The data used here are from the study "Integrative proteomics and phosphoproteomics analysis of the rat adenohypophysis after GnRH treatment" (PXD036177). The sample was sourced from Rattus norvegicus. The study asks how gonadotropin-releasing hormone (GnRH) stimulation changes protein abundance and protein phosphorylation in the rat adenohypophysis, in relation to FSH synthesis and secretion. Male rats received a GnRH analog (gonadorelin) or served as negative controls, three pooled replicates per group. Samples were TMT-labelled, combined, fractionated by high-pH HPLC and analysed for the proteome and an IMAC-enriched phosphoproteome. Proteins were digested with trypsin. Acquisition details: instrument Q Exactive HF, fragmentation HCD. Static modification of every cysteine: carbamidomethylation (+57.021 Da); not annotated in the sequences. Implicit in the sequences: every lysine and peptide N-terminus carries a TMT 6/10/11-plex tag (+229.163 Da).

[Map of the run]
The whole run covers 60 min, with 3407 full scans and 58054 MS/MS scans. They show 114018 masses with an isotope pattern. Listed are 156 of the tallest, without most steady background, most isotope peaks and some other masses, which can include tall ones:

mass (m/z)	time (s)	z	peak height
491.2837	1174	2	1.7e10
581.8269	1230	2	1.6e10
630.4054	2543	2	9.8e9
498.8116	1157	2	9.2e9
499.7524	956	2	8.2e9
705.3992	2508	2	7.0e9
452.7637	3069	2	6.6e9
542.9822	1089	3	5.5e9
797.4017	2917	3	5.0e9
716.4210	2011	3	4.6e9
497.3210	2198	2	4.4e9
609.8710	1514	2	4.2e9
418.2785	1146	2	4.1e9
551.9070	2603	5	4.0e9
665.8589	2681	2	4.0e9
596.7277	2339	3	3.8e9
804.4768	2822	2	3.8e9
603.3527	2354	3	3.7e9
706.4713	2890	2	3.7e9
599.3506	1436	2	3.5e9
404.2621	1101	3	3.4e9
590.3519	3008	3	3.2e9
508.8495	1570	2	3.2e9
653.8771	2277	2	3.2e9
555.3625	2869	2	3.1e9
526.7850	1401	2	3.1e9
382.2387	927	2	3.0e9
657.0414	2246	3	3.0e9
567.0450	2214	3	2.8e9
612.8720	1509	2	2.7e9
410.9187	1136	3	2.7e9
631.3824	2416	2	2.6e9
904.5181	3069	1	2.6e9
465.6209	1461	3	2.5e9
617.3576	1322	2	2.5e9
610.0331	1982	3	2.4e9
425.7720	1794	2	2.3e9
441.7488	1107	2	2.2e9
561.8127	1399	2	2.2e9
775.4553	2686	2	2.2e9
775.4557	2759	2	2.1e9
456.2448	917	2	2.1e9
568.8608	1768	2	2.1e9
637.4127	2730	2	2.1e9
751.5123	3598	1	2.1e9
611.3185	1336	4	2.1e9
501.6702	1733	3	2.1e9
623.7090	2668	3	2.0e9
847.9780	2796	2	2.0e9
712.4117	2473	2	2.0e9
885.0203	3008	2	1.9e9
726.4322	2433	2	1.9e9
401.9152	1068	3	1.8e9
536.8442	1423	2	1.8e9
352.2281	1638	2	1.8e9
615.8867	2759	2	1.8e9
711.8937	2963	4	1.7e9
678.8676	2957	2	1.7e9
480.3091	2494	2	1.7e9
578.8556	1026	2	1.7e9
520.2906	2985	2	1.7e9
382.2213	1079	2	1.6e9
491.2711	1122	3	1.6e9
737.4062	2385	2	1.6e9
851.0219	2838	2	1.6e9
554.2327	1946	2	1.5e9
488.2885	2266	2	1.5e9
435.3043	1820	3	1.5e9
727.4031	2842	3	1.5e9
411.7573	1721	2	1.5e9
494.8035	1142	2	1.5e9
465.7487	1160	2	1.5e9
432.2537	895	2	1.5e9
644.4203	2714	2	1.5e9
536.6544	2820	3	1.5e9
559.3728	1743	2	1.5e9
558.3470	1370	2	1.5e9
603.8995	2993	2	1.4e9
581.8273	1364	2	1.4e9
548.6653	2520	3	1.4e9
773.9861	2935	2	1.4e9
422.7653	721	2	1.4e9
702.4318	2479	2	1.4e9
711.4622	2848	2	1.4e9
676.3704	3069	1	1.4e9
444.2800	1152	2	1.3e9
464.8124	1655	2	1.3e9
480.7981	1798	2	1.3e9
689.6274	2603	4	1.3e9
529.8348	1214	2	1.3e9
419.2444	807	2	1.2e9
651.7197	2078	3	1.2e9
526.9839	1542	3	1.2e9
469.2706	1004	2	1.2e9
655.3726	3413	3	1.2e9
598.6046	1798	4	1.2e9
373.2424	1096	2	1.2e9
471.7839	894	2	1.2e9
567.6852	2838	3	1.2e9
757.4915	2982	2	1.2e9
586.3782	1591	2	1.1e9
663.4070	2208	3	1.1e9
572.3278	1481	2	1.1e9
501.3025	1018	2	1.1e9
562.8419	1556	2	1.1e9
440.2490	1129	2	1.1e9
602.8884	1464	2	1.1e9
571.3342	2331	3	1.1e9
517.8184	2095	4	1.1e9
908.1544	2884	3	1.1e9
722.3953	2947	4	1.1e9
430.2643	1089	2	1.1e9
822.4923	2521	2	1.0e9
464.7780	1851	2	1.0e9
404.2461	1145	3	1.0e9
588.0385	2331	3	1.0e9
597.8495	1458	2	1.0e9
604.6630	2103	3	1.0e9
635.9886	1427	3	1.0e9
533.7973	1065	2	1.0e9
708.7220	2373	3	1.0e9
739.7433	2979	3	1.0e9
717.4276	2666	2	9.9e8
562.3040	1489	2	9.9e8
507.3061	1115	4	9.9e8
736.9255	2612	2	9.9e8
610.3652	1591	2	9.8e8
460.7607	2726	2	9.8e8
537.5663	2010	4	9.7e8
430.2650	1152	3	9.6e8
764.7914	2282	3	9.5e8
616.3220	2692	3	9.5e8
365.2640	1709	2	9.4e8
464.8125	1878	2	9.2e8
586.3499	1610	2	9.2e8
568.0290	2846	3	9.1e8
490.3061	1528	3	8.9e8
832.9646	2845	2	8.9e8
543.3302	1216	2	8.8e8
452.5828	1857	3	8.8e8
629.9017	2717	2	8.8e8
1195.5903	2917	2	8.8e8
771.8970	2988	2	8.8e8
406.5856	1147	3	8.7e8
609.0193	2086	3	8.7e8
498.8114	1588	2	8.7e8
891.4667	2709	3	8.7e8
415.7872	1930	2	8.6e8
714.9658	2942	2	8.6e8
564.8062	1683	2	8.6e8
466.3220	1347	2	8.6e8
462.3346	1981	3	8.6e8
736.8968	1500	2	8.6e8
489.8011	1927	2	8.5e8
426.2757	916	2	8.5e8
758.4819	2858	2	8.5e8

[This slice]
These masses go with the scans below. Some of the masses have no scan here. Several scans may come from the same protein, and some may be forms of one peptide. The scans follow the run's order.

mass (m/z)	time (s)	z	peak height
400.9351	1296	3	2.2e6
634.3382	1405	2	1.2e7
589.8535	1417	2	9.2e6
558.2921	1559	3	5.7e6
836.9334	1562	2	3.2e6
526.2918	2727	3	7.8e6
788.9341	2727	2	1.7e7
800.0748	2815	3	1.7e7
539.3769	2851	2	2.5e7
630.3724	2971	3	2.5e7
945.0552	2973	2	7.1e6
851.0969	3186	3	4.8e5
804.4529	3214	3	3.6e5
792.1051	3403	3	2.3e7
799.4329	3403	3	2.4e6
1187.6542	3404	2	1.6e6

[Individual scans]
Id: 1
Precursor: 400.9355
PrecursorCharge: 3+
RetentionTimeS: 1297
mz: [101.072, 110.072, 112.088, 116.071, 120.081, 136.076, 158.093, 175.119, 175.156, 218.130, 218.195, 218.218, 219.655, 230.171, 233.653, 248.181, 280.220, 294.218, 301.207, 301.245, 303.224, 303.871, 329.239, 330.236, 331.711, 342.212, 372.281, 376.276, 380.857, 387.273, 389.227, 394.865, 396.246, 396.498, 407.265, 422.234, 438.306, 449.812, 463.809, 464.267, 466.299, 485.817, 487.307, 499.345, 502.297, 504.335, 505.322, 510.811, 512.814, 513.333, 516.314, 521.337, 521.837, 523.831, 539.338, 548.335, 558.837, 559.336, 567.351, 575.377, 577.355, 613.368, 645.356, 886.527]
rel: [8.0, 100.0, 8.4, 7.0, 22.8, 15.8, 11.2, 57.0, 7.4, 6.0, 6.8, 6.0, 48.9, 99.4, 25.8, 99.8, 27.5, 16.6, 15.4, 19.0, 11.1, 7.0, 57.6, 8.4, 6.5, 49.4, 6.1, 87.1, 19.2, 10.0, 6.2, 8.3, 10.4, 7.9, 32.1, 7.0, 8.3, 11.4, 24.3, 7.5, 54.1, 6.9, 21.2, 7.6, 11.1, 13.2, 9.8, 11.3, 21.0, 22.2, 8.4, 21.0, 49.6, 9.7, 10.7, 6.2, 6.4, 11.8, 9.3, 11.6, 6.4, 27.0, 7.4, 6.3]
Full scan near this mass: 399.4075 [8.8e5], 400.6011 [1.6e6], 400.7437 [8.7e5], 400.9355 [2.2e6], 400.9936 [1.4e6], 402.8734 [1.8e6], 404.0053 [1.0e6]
What it could be:
1. VTGLSLLLR	very weak, 35%
2. anything else	moderate, 65%
Protein: Matrix metallopeptidase 28 (Mmp28, A1EC81), if the peptide is right
Peak assignments: 112.088 immonium R-NH3; 158.093 y1-NH3; 175.119 y1; 230.171 whole tag; 301.207 y5++; 301.245 a1; 329.239 b1; 487.307 b3

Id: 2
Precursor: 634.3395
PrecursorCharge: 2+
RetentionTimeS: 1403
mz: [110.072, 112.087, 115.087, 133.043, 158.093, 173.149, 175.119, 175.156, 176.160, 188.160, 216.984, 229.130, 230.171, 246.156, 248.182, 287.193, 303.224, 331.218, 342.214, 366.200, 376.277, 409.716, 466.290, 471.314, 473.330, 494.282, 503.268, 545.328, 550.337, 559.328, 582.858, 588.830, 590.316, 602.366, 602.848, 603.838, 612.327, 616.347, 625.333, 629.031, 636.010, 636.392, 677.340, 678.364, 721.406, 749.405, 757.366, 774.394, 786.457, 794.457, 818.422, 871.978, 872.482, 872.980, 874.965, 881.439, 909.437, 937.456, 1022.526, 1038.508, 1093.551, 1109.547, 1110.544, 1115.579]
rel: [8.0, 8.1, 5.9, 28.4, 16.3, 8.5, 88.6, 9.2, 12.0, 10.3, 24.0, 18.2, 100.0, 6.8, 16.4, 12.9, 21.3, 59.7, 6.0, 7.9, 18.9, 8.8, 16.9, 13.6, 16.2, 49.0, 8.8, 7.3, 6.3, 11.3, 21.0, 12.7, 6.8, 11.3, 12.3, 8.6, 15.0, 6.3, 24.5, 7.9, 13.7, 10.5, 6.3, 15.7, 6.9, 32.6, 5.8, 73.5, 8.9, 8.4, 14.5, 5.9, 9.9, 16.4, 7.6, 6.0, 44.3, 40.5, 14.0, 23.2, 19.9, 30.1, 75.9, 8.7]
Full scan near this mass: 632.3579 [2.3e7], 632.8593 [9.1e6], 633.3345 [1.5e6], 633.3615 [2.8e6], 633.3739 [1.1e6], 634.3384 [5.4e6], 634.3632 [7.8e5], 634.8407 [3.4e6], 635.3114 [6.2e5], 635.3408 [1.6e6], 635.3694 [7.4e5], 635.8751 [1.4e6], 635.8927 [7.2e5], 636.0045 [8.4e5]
What it could be:
1. TYPSACIAR	very strong, 99%
Protein: Reversion-inducing-cysteine-rich protein with kazal motifs (Reck, A0A8I5ZRL0)
Peak assignments: 112.087 immonium R-NH3; 133.043 immonium C(cam); 158.093 y1-NH3; 175.119 y1; 229.130 y2-NH3; 230.171 whole tag; 246.156 y2; 303.224 a1; 331.218 b1; 342.214 y3-NH3; 466.290 a2; 494.282 b2; 625.333 precursor-H2O++; 677.340 y6; 678.364 b4; 721.406 a5; 749.405 b5; 757.366 y7-NH3; 774.394 y7; 881.439 a6; 909.437 b6; 937.456 y8; 1022.526 b7; 1093.551 b8

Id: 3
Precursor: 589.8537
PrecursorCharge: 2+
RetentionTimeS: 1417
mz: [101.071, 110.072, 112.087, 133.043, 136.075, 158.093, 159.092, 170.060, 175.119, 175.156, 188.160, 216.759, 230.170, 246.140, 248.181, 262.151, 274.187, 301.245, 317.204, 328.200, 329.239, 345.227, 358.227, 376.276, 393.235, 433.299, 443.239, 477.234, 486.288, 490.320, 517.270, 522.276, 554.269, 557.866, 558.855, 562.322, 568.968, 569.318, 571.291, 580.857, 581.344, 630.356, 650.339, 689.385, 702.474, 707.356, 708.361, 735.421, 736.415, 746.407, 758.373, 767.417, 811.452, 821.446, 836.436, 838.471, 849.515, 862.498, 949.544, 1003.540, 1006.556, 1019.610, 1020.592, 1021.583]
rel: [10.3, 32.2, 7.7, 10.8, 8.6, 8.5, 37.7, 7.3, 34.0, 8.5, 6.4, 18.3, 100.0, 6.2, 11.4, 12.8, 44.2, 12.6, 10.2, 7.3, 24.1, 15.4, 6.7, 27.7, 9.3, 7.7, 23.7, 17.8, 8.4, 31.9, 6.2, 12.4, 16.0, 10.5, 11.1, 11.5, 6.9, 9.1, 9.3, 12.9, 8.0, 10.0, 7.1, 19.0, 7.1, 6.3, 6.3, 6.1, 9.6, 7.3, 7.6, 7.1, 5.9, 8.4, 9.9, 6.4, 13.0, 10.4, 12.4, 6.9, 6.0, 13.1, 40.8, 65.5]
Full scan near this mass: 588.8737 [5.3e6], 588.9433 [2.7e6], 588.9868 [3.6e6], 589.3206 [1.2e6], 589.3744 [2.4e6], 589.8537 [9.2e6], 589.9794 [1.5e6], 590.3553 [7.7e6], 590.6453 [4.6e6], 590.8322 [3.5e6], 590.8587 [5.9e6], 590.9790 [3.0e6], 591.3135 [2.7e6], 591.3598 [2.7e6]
What it could be:
1. SCIVGGK	very strong, 98%
Protein: Reversion-inducing-cysteine-rich protein with kazal motifs (Reck, A0A8I5ZRL0)
Peak assignments: 133.043 immonium C(cam); 230.170 whole tag; 317.204 b1; 376.276 y1; 433.299 y2; 477.234 b2; 490.320 y3; 562.322 a3; 580.857 precursor-H2O++; 581.344 precursor-NH3++; 689.385 b4; 702.474 y5; 746.407 b5; 862.498 y6

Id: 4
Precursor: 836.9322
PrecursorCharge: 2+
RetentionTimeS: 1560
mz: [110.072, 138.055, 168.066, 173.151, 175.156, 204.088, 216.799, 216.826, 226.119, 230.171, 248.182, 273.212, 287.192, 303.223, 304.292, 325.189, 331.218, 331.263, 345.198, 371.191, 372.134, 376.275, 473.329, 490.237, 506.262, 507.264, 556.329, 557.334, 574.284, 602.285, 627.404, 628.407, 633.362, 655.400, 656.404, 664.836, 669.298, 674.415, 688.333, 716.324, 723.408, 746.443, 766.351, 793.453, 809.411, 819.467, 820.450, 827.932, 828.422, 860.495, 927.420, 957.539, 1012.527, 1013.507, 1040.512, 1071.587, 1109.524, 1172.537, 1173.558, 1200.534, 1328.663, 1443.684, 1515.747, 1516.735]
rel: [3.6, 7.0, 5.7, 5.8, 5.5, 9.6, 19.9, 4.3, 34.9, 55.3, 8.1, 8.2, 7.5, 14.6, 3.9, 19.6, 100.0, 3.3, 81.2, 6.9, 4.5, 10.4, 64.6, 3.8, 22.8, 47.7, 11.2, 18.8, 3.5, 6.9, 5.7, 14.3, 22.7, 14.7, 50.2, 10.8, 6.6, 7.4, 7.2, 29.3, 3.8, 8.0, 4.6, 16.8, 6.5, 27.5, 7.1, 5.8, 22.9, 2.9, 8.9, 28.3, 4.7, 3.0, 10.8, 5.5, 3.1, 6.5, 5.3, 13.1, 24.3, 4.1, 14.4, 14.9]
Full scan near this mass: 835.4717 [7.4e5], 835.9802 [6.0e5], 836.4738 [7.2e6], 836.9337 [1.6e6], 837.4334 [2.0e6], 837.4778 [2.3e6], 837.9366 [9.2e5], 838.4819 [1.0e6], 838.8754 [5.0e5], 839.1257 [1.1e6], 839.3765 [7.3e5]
What it could be:
1. DPCNPNLCPK	very strong, 99%
Protein: Reversion-inducing-cysteine-rich protein with kazal motifs (Reck, A0A8I5ZRL0)
Peak assignments: 230.171 whole tag; 325.189 internal-PNL; 345.198 b1; 372.134 internal-PCN; 376.275 y1; 473.329 y2; 574.284 a3; 602.285 b3; 633.362 y3; 664.836 y9++; 688.333 a4; 716.324 b4; 746.443 y4; 827.932 precursor-H2O++; 828.422 precursor-NH3++; 860.495 y5; 927.420 b6; 957.539 y6; 1040.512 b7; 1071.587 y7; 1172.537 a8; 1200.534 b8; 1328.663 y9

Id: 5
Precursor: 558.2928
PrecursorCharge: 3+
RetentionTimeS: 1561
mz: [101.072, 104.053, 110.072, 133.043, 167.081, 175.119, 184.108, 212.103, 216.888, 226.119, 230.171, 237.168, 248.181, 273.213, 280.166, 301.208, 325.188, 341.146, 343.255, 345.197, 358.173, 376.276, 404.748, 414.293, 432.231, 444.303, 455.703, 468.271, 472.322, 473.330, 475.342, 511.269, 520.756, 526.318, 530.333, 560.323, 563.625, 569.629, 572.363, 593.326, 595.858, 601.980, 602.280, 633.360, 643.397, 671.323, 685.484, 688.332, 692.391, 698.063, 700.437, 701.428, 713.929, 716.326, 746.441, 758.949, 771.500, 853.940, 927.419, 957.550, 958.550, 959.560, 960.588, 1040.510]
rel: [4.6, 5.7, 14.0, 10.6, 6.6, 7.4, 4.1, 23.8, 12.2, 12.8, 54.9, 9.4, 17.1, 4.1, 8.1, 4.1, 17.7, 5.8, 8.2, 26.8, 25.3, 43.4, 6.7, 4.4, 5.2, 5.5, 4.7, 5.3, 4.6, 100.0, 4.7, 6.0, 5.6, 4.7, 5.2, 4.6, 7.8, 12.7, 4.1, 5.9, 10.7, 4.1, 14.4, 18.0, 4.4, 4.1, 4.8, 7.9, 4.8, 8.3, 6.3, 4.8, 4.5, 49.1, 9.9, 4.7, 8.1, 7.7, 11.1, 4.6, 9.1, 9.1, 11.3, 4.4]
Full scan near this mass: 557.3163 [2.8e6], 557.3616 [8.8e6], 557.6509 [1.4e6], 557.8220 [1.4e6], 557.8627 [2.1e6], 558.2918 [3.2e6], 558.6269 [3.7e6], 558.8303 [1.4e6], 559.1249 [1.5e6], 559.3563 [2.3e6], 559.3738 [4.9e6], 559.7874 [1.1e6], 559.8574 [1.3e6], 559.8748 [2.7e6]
The same neutral mass as scan 4, at another charge and at about the same time. Shared peaks include scan 4's b4, b6, b7, y1, y2, y3, y4 and y6.
What it could be:
1. DPCNPNLCPK	very strong, 99%
Protein: Reversion-inducing-cysteine-rich protein with kazal motifs (Reck, A0A8I5ZRL0)
Peak assignments: 133.043 immonium C(cam); 230.171 whole tag; 237.168 y2++; 325.188 internal-PNL; 345.197 b1; 376.276 y1; 473.330 y2; 602.280 b3; 633.360 y3; 688.332 a4; 716.326 b4; 746.441 y4; 927.419 b6; 957.550 y6; 1040.510 b7

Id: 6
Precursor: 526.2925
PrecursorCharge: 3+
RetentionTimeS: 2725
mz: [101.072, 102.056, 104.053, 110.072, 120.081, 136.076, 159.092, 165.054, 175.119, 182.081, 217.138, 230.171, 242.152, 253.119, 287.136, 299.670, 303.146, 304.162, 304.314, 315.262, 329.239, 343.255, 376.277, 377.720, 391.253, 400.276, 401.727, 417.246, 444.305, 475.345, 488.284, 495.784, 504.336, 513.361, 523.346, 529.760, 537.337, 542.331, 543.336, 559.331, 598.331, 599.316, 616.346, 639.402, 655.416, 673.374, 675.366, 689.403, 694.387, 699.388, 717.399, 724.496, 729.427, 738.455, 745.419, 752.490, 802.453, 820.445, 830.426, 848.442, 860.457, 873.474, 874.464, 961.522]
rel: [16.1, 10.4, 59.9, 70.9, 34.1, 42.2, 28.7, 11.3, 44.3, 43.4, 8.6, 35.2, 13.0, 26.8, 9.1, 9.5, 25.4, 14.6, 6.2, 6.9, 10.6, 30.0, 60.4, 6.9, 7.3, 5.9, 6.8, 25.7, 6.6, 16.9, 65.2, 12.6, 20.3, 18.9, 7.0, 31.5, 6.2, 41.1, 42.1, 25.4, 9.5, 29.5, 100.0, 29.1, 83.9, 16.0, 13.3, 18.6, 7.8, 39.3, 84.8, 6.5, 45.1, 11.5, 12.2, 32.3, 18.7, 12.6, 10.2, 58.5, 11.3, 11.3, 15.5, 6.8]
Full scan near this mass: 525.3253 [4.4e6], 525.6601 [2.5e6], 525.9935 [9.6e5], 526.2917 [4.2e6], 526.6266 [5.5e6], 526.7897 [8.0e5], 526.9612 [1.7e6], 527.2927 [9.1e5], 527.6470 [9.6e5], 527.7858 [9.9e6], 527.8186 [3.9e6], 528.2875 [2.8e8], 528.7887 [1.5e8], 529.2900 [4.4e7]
What it could be:
1. ITDGTMLQAIER	very strong, 99%
Protein: Coatomer subunit gamma (Copg2, A0ABK0L4I3)
Peak assignments: 101.072 immonium Q; 102.056 immonium E; 104.053 immonium M; 175.119 y1; 230.171 whole tag; 242.152 internal-LQ; 287.136 y2-NH3; 299.670 y5-H2O++; 304.162 y2; 315.262 a1; 343.255 b1; 417.246 y3; 444.305 b2; 488.284 y4; 559.331 b3; 599.316 y5-NH3; 616.346 b4; 689.403 a5; 699.388 b5-H2O; 717.399 b5; 729.427 y6; 820.445 a6; 830.426 b6-H2O; 848.442 b6; 961.522 b7

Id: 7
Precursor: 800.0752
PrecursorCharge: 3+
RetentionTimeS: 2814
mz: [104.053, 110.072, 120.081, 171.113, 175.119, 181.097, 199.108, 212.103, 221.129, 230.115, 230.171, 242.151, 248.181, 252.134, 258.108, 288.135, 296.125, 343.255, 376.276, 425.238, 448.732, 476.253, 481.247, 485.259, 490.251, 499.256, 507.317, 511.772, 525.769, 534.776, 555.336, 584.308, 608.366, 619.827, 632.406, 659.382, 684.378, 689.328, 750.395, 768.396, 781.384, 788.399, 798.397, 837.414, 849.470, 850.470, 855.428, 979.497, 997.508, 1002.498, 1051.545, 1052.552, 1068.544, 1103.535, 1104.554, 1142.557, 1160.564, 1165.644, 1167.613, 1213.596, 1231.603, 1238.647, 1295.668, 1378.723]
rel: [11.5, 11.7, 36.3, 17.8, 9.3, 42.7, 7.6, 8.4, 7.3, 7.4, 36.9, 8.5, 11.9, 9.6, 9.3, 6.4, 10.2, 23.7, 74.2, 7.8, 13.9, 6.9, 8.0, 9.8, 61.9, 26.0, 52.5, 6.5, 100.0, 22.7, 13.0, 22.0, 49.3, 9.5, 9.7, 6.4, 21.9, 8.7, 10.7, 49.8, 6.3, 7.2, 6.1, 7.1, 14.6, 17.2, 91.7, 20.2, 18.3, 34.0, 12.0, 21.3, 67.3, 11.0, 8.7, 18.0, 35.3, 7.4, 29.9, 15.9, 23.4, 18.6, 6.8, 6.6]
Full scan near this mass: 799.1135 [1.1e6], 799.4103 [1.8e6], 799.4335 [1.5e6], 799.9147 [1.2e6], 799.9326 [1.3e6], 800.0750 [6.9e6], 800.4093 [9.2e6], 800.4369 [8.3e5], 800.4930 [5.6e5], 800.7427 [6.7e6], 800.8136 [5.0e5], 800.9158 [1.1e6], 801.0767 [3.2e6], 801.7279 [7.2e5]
What it could be:
1. LPDEDPTAVAGTFSCTMK	very strong, 99%
Protein: Coatomer subunit gamma (Copg2, A0ABK0L4I3)
Peak assignments: 104.053 immonium M; 120.081 immonium F; 171.113 internal-AV; 181.097 internal-PT-H2O; 199.108 internal-PT; 212.103 internal-AGT-H2O; 230.115 internal-AGT; 230.171 whole tag; 242.151 internal-AVA; 343.255 b1; 376.276 y1; 507.317 y2; 555.336 b3; 608.366 y3; 684.378 b4; 768.396 y4; 837.414 y5-H2O; 855.428 y5; 979.497 b7-H2O; 997.508 b7; 1002.498 y6; 1068.544 b8; 1103.535 y7; 1142.557 y8-H2O; 1160.564 y8; 1167.613 b9; 1213.596 y9-H2O; 1231.603 y9; 1238.647 b10; 1295.668 b11

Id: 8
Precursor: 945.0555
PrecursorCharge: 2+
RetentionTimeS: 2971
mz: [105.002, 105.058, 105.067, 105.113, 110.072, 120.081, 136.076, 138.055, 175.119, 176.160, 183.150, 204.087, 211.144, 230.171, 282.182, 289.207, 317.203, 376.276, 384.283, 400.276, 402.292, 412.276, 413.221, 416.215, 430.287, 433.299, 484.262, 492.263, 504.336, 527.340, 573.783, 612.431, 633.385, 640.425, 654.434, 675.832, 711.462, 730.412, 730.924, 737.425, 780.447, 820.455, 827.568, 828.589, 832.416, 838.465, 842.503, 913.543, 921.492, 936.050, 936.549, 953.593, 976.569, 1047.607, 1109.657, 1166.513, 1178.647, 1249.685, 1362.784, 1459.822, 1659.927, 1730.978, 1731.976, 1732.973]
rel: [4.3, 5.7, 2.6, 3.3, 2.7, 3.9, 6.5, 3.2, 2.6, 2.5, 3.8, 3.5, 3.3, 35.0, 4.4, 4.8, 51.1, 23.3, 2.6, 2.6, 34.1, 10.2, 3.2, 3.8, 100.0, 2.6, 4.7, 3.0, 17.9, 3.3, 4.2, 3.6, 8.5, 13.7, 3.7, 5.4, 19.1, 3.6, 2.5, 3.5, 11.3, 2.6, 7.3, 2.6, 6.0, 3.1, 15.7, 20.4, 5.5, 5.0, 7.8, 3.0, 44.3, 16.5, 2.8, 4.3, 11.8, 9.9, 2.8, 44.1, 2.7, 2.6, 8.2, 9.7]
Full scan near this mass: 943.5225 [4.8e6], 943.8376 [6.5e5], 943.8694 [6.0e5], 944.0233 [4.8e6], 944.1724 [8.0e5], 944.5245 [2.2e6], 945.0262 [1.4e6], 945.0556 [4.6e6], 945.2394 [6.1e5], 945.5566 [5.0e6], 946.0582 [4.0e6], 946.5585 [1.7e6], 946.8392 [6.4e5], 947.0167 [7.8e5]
What it could be:
1. SIPLAMAPVFEQK	very strong, 99%
Protein: Coatomer subunit gamma (Copg2, A0ABK0L4I3)
Peak assignments: 120.081 immonium F; 183.150 internal-IP-CO; 211.144 internal-IP; 230.171 whole tag; 282.182 internal-PLA; 289.207 a1; 317.203 b1; 376.276 y1; 402.292 a2; 412.276 b2-H2O; 413.221 internal-PLAM; 430.287 b2; 484.262 internal-PLAMA; 504.336 y2; 527.340 b3; 612.431 a4; 633.385 y3; 640.425 b4; 711.462 b5; 730.412 y11++; 780.447 y4; 842.503 b6; 913.543 b7; 936.050 precursor-H2O++; 936.549 precursor-NH3++; 976.569 y6; 1047.607 y7; 1109.657 b9; 1178.647 y8; 1249.685 y9; 1459.822 y11

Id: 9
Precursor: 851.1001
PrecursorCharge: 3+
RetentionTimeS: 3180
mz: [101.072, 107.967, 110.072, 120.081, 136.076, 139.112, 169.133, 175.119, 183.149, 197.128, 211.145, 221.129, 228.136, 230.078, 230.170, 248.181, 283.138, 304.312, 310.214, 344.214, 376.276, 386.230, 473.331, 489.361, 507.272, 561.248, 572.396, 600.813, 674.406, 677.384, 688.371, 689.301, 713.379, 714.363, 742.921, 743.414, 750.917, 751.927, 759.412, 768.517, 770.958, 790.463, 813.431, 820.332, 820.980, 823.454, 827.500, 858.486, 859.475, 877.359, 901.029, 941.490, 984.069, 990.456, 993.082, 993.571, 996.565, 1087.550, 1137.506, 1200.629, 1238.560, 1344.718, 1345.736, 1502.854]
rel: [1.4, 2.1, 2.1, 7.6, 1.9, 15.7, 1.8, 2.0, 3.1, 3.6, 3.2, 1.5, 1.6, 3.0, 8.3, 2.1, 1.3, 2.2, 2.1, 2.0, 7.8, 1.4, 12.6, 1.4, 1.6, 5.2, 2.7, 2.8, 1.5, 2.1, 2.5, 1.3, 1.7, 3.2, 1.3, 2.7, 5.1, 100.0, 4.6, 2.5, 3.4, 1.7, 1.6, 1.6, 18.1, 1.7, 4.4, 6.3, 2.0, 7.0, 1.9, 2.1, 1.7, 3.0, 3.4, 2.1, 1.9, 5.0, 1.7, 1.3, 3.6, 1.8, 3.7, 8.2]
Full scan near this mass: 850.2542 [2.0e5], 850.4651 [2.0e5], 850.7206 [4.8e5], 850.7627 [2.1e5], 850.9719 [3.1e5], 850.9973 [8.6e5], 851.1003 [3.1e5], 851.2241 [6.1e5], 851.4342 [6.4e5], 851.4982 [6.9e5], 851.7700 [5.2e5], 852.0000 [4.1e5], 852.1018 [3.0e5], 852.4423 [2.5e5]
What it could be:
1. TLEDAVNN[Deamidated]IITFLGMQPCER	weak, 60%
2. TLEDAVN[Deamidated]NIITFLGMQPCER	very weak, 35%
Protein: Coatomer subunit gamma (Copg2, A0ABK0L4I3)
Peak assignments, assuming the first: 101.072 immonium Q; 120.081 immonium F; 175.119 y1; 230.170 whole tag; 561.248 y4; 688.371 b4; 689.301 y5; 759.412 b5; 820.332 y6; 858.486 b6; 877.359 y7; 990.456 y8; 1087.550 b8; 1137.506 y9; 1200.629 b9; 1238.560 y10

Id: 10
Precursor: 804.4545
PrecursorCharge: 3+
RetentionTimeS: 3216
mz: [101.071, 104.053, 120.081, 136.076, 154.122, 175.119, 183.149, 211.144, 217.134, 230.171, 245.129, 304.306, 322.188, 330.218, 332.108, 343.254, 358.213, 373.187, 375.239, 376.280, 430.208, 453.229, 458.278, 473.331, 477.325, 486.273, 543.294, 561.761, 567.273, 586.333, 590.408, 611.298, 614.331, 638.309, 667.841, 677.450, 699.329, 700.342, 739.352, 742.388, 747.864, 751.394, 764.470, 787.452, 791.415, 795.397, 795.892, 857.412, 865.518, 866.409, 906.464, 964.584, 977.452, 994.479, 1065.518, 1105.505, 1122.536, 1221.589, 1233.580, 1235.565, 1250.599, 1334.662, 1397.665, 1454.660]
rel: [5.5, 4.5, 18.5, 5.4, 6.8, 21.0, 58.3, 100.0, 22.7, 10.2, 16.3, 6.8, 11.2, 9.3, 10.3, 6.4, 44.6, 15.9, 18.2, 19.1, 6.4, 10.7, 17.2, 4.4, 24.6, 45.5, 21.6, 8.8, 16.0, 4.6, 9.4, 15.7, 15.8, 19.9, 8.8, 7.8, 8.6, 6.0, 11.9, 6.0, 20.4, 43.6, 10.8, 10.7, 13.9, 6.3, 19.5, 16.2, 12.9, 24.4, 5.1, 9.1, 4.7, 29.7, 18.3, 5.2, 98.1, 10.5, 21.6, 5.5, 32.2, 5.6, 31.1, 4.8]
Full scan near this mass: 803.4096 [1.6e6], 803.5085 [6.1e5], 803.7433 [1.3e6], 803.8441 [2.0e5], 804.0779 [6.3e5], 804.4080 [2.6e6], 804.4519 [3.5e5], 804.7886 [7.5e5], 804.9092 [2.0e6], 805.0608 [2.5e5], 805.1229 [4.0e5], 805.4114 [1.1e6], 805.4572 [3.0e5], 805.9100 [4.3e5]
What it could be:
1. EM[Oxidation]ATISEDVIIVTSSLTK	very strong, 99%
Protein: Coatomer subunit gamma (Copg2, A0ABK0L4I3)
Peak assignments: 104.053 immonium M; 230.171 whole tag; 330.218 y4-H2O++; 332.108 internal-SED; 376.280 y1; 477.325 y2; 590.408 y3; 614.331 b4-CH4SO; 677.450 y4; 764.470 y5; 791.415 b5; 865.518 y6; 964.584 y7; 1122.536 b8; 1221.589 b9; 1334.662 b10

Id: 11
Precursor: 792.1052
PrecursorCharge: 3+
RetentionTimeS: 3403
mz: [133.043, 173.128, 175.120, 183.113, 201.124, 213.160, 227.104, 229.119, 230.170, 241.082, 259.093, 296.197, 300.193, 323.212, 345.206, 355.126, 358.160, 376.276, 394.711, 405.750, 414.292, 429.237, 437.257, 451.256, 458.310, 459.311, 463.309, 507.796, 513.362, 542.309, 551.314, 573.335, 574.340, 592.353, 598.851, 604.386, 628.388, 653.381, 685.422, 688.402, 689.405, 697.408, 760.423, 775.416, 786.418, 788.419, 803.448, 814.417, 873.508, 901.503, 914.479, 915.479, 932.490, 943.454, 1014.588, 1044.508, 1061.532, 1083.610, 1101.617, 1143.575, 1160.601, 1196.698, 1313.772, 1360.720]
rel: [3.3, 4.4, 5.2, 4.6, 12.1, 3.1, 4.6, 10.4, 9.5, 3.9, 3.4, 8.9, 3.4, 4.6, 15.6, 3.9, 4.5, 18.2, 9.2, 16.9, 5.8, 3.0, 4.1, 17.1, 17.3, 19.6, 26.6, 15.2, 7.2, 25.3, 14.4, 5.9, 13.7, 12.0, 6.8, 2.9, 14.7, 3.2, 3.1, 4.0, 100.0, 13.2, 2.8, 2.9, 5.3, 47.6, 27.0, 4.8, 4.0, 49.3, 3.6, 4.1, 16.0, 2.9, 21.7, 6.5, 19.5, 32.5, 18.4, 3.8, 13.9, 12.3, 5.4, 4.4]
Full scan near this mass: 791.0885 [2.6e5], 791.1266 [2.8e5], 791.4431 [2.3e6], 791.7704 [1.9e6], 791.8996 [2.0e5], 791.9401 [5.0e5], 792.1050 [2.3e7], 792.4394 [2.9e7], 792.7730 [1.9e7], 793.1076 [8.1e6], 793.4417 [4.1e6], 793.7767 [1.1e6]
What it could be:
1. AIVDCIISIVEENPESK	very strong, 99%
Protein: Coatomer subunit gamma (Copg2, A0ABK0L4I3)
Peak assignments: 133.043 immonium C(cam); 173.128 internal-IS-CO; 183.113 internal-IS-H2O; 201.124 internal-IS; 213.160 internal-IV; 227.104 internal-PE; 229.119 internal-VE; 230.170 whole tag; 241.082 internal-EE-H2O; 259.093 internal-EE; 300.193 internal-SIV; 345.206 y4++; 358.160 internal-VEE; 376.276 y1; 414.292 b2; 429.237 internal-SIVE; 463.309 y2; 513.362 b3; 574.340 y3-H2O; 592.353 y3; 628.388 b4; 689.405 y4; 760.423 a5; 788.419 b5; 803.448 y5; 873.508 a6; 901.503 b6; 914.479 y6-H2O; 915.479 y6-H2O isotope; 932.490 y6; 1014.588 b7; 1044.508 y7-NH3; 1061.532 y7; 1083.610 b8-H2O; 1101.617 b8; 1143.575 y8-NH3; 1160.601 y8; 1196.698 b9-H2O; 1313.772 b10; 1360.720 y10

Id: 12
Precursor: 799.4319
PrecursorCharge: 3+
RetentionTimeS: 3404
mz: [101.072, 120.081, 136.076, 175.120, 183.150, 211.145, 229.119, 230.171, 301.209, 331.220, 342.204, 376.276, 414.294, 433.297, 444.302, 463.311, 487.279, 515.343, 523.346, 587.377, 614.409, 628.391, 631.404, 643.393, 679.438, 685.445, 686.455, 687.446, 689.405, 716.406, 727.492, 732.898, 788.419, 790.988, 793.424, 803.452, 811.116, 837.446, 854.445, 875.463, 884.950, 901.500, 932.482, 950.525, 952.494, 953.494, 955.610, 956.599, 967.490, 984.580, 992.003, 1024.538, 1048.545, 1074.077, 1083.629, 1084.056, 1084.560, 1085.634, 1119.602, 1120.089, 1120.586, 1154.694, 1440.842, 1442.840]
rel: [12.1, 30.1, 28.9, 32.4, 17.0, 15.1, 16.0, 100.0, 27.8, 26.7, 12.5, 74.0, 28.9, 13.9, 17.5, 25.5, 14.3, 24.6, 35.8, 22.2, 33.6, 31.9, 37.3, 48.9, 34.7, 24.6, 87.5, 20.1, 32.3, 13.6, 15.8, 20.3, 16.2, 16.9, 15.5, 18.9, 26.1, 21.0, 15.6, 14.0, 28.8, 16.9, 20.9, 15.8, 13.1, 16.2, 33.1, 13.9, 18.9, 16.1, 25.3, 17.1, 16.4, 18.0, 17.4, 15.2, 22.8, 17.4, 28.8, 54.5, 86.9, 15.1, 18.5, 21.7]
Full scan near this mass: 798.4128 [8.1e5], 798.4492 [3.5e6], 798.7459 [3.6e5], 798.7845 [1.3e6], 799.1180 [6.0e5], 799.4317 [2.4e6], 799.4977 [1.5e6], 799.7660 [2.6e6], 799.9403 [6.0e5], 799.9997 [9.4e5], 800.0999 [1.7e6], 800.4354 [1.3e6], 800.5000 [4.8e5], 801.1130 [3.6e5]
Relative to scan 11, this peptide measures about 21.98 Da heavier. Shared peaks include scan 11's b4, b5, b6, y1, y2, y4, y5 and y6.
What it could be:
1. AIVDCIISIVEENPESK + a sodium ion in place of a proton (+21.982 Da) (site open)	strong, 90%
Protein: Coatomer subunit gamma (Copg2, A0ABK0L4I3)
Peak assignments: 230.171 whole tag; 301.209 b1; 376.276 y1; 414.294 b2; 463.311 y2; 628.391 b4; 689.405 y4; 788.419 b5; 793.424 precursor-H2O+++; 803.452 y5; 884.950 y13++; 901.500 b6; 932.482 y6; 992.003 y15++; 1048.545 y16++

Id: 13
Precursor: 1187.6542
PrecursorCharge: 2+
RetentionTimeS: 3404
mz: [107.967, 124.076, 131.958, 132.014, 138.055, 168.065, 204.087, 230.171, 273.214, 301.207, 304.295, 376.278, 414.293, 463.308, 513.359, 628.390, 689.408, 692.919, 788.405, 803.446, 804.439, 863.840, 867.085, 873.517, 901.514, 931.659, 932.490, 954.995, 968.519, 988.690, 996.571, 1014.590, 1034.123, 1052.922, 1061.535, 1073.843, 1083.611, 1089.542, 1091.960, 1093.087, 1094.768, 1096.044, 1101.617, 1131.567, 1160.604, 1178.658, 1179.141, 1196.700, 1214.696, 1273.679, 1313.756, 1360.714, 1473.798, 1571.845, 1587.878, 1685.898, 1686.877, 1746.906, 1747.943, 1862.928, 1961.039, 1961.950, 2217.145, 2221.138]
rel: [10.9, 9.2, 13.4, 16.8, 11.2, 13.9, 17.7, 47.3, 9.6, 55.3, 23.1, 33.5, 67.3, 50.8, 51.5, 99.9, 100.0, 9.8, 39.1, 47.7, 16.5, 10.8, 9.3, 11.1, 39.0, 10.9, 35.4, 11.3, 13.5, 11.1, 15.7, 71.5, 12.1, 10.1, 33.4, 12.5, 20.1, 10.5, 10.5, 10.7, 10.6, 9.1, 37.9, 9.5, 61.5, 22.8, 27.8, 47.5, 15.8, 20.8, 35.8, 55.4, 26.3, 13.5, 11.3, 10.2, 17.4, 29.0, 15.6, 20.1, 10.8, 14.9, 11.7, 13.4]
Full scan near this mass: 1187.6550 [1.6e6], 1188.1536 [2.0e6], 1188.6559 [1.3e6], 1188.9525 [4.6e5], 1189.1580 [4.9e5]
The same neutral mass as scan 11, at another charge and at about the same time. Recurring here: that scan's y1, y2, y4, y5, y6, y7, y8 and y10.
What it could be:
1. AIVDCIISIVEENPESK	very strong, 99%
Protein: Coatomer subunit gamma (Copg2, A0ABK0L4I3)
Peak assignments: 230.171 whole tag; 273.214 a1; 301.207 b1; 376.278 y1; 414.293 b2; 463.308 y2; 513.359 b3; 628.390 b4; 689.408 y4; 788.405 b5; 803.446 y5; 901.514 b6; 932.490 y6; 996.571 b7-H2O; 1014.590 b7; 1061.535 y7; 1083.611 b8-H2O; 1101.617 b8; 1160.604 y8; 1178.658 precursor-H2O++; 1179.141 precursor-NH3++; 1196.700 b9-H2O; 1214.696 b9; 1273.679 y9; 1313.756 b10; 1360.714 y10; 1473.798 y11; 1571.845 b12; 1685.898 b13; 1746.906 y13; 1961.039 y15

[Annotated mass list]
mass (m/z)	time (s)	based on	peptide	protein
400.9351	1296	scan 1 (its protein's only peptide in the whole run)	VTGLSLLLR (only a guess)	Mmp28, if the peptide is right (rests on one peptide)
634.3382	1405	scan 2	TYPSACIAR	Reck
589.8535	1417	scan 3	SCIVGGK	Reck
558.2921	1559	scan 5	DPCNPNLCPK	Reck
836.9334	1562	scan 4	DPCNPNLCPK	Reck
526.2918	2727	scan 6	ITDGTMLQAIER	Copg2
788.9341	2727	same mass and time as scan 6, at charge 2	ITDGTMLQAIER	Copg2
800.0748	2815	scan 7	LPDEDPTAVAGTFSCTMK	Copg2
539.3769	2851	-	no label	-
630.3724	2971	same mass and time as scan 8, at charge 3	SIPLAMAPVFEQK	Copg2
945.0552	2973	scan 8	SIPLAMAPVFEQK	Copg2
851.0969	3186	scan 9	TLEDAVNN[Deamidated]IITFLGMQPCER (site uncertain)	Copg2
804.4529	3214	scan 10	EM[Oxidation]ATISEDVIIVTSSLTK	Copg2
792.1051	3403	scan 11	AIVDCIISIVEENPESK	Copg2
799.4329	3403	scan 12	AIVDCIISIVEENPESK with a sodium ion in place of a proton (+21.982 Da); the site is not settled	Copg2
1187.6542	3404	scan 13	AIVDCIISIVEENPESK	Copg2

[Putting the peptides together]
- Scans 2, 3, 4 and 5: 3 peptides of Reversion-inducing-cysteine-rich protein with kazal motifs (Reck, A0A8I5ZRL0). These scans cover residues 607-613, 676-684 and 702-711 of its 999 residues.
- Scans 6, 7, 8, 9, 10, 11, 12 and 13: 6 peptides of Coatomer subunit gamma (Copg2, A0ABK0L4I3). These scans cover residues 109-126, 146-157, 431-447, 593-605, 724-741 and 808-827 of its 886 residues.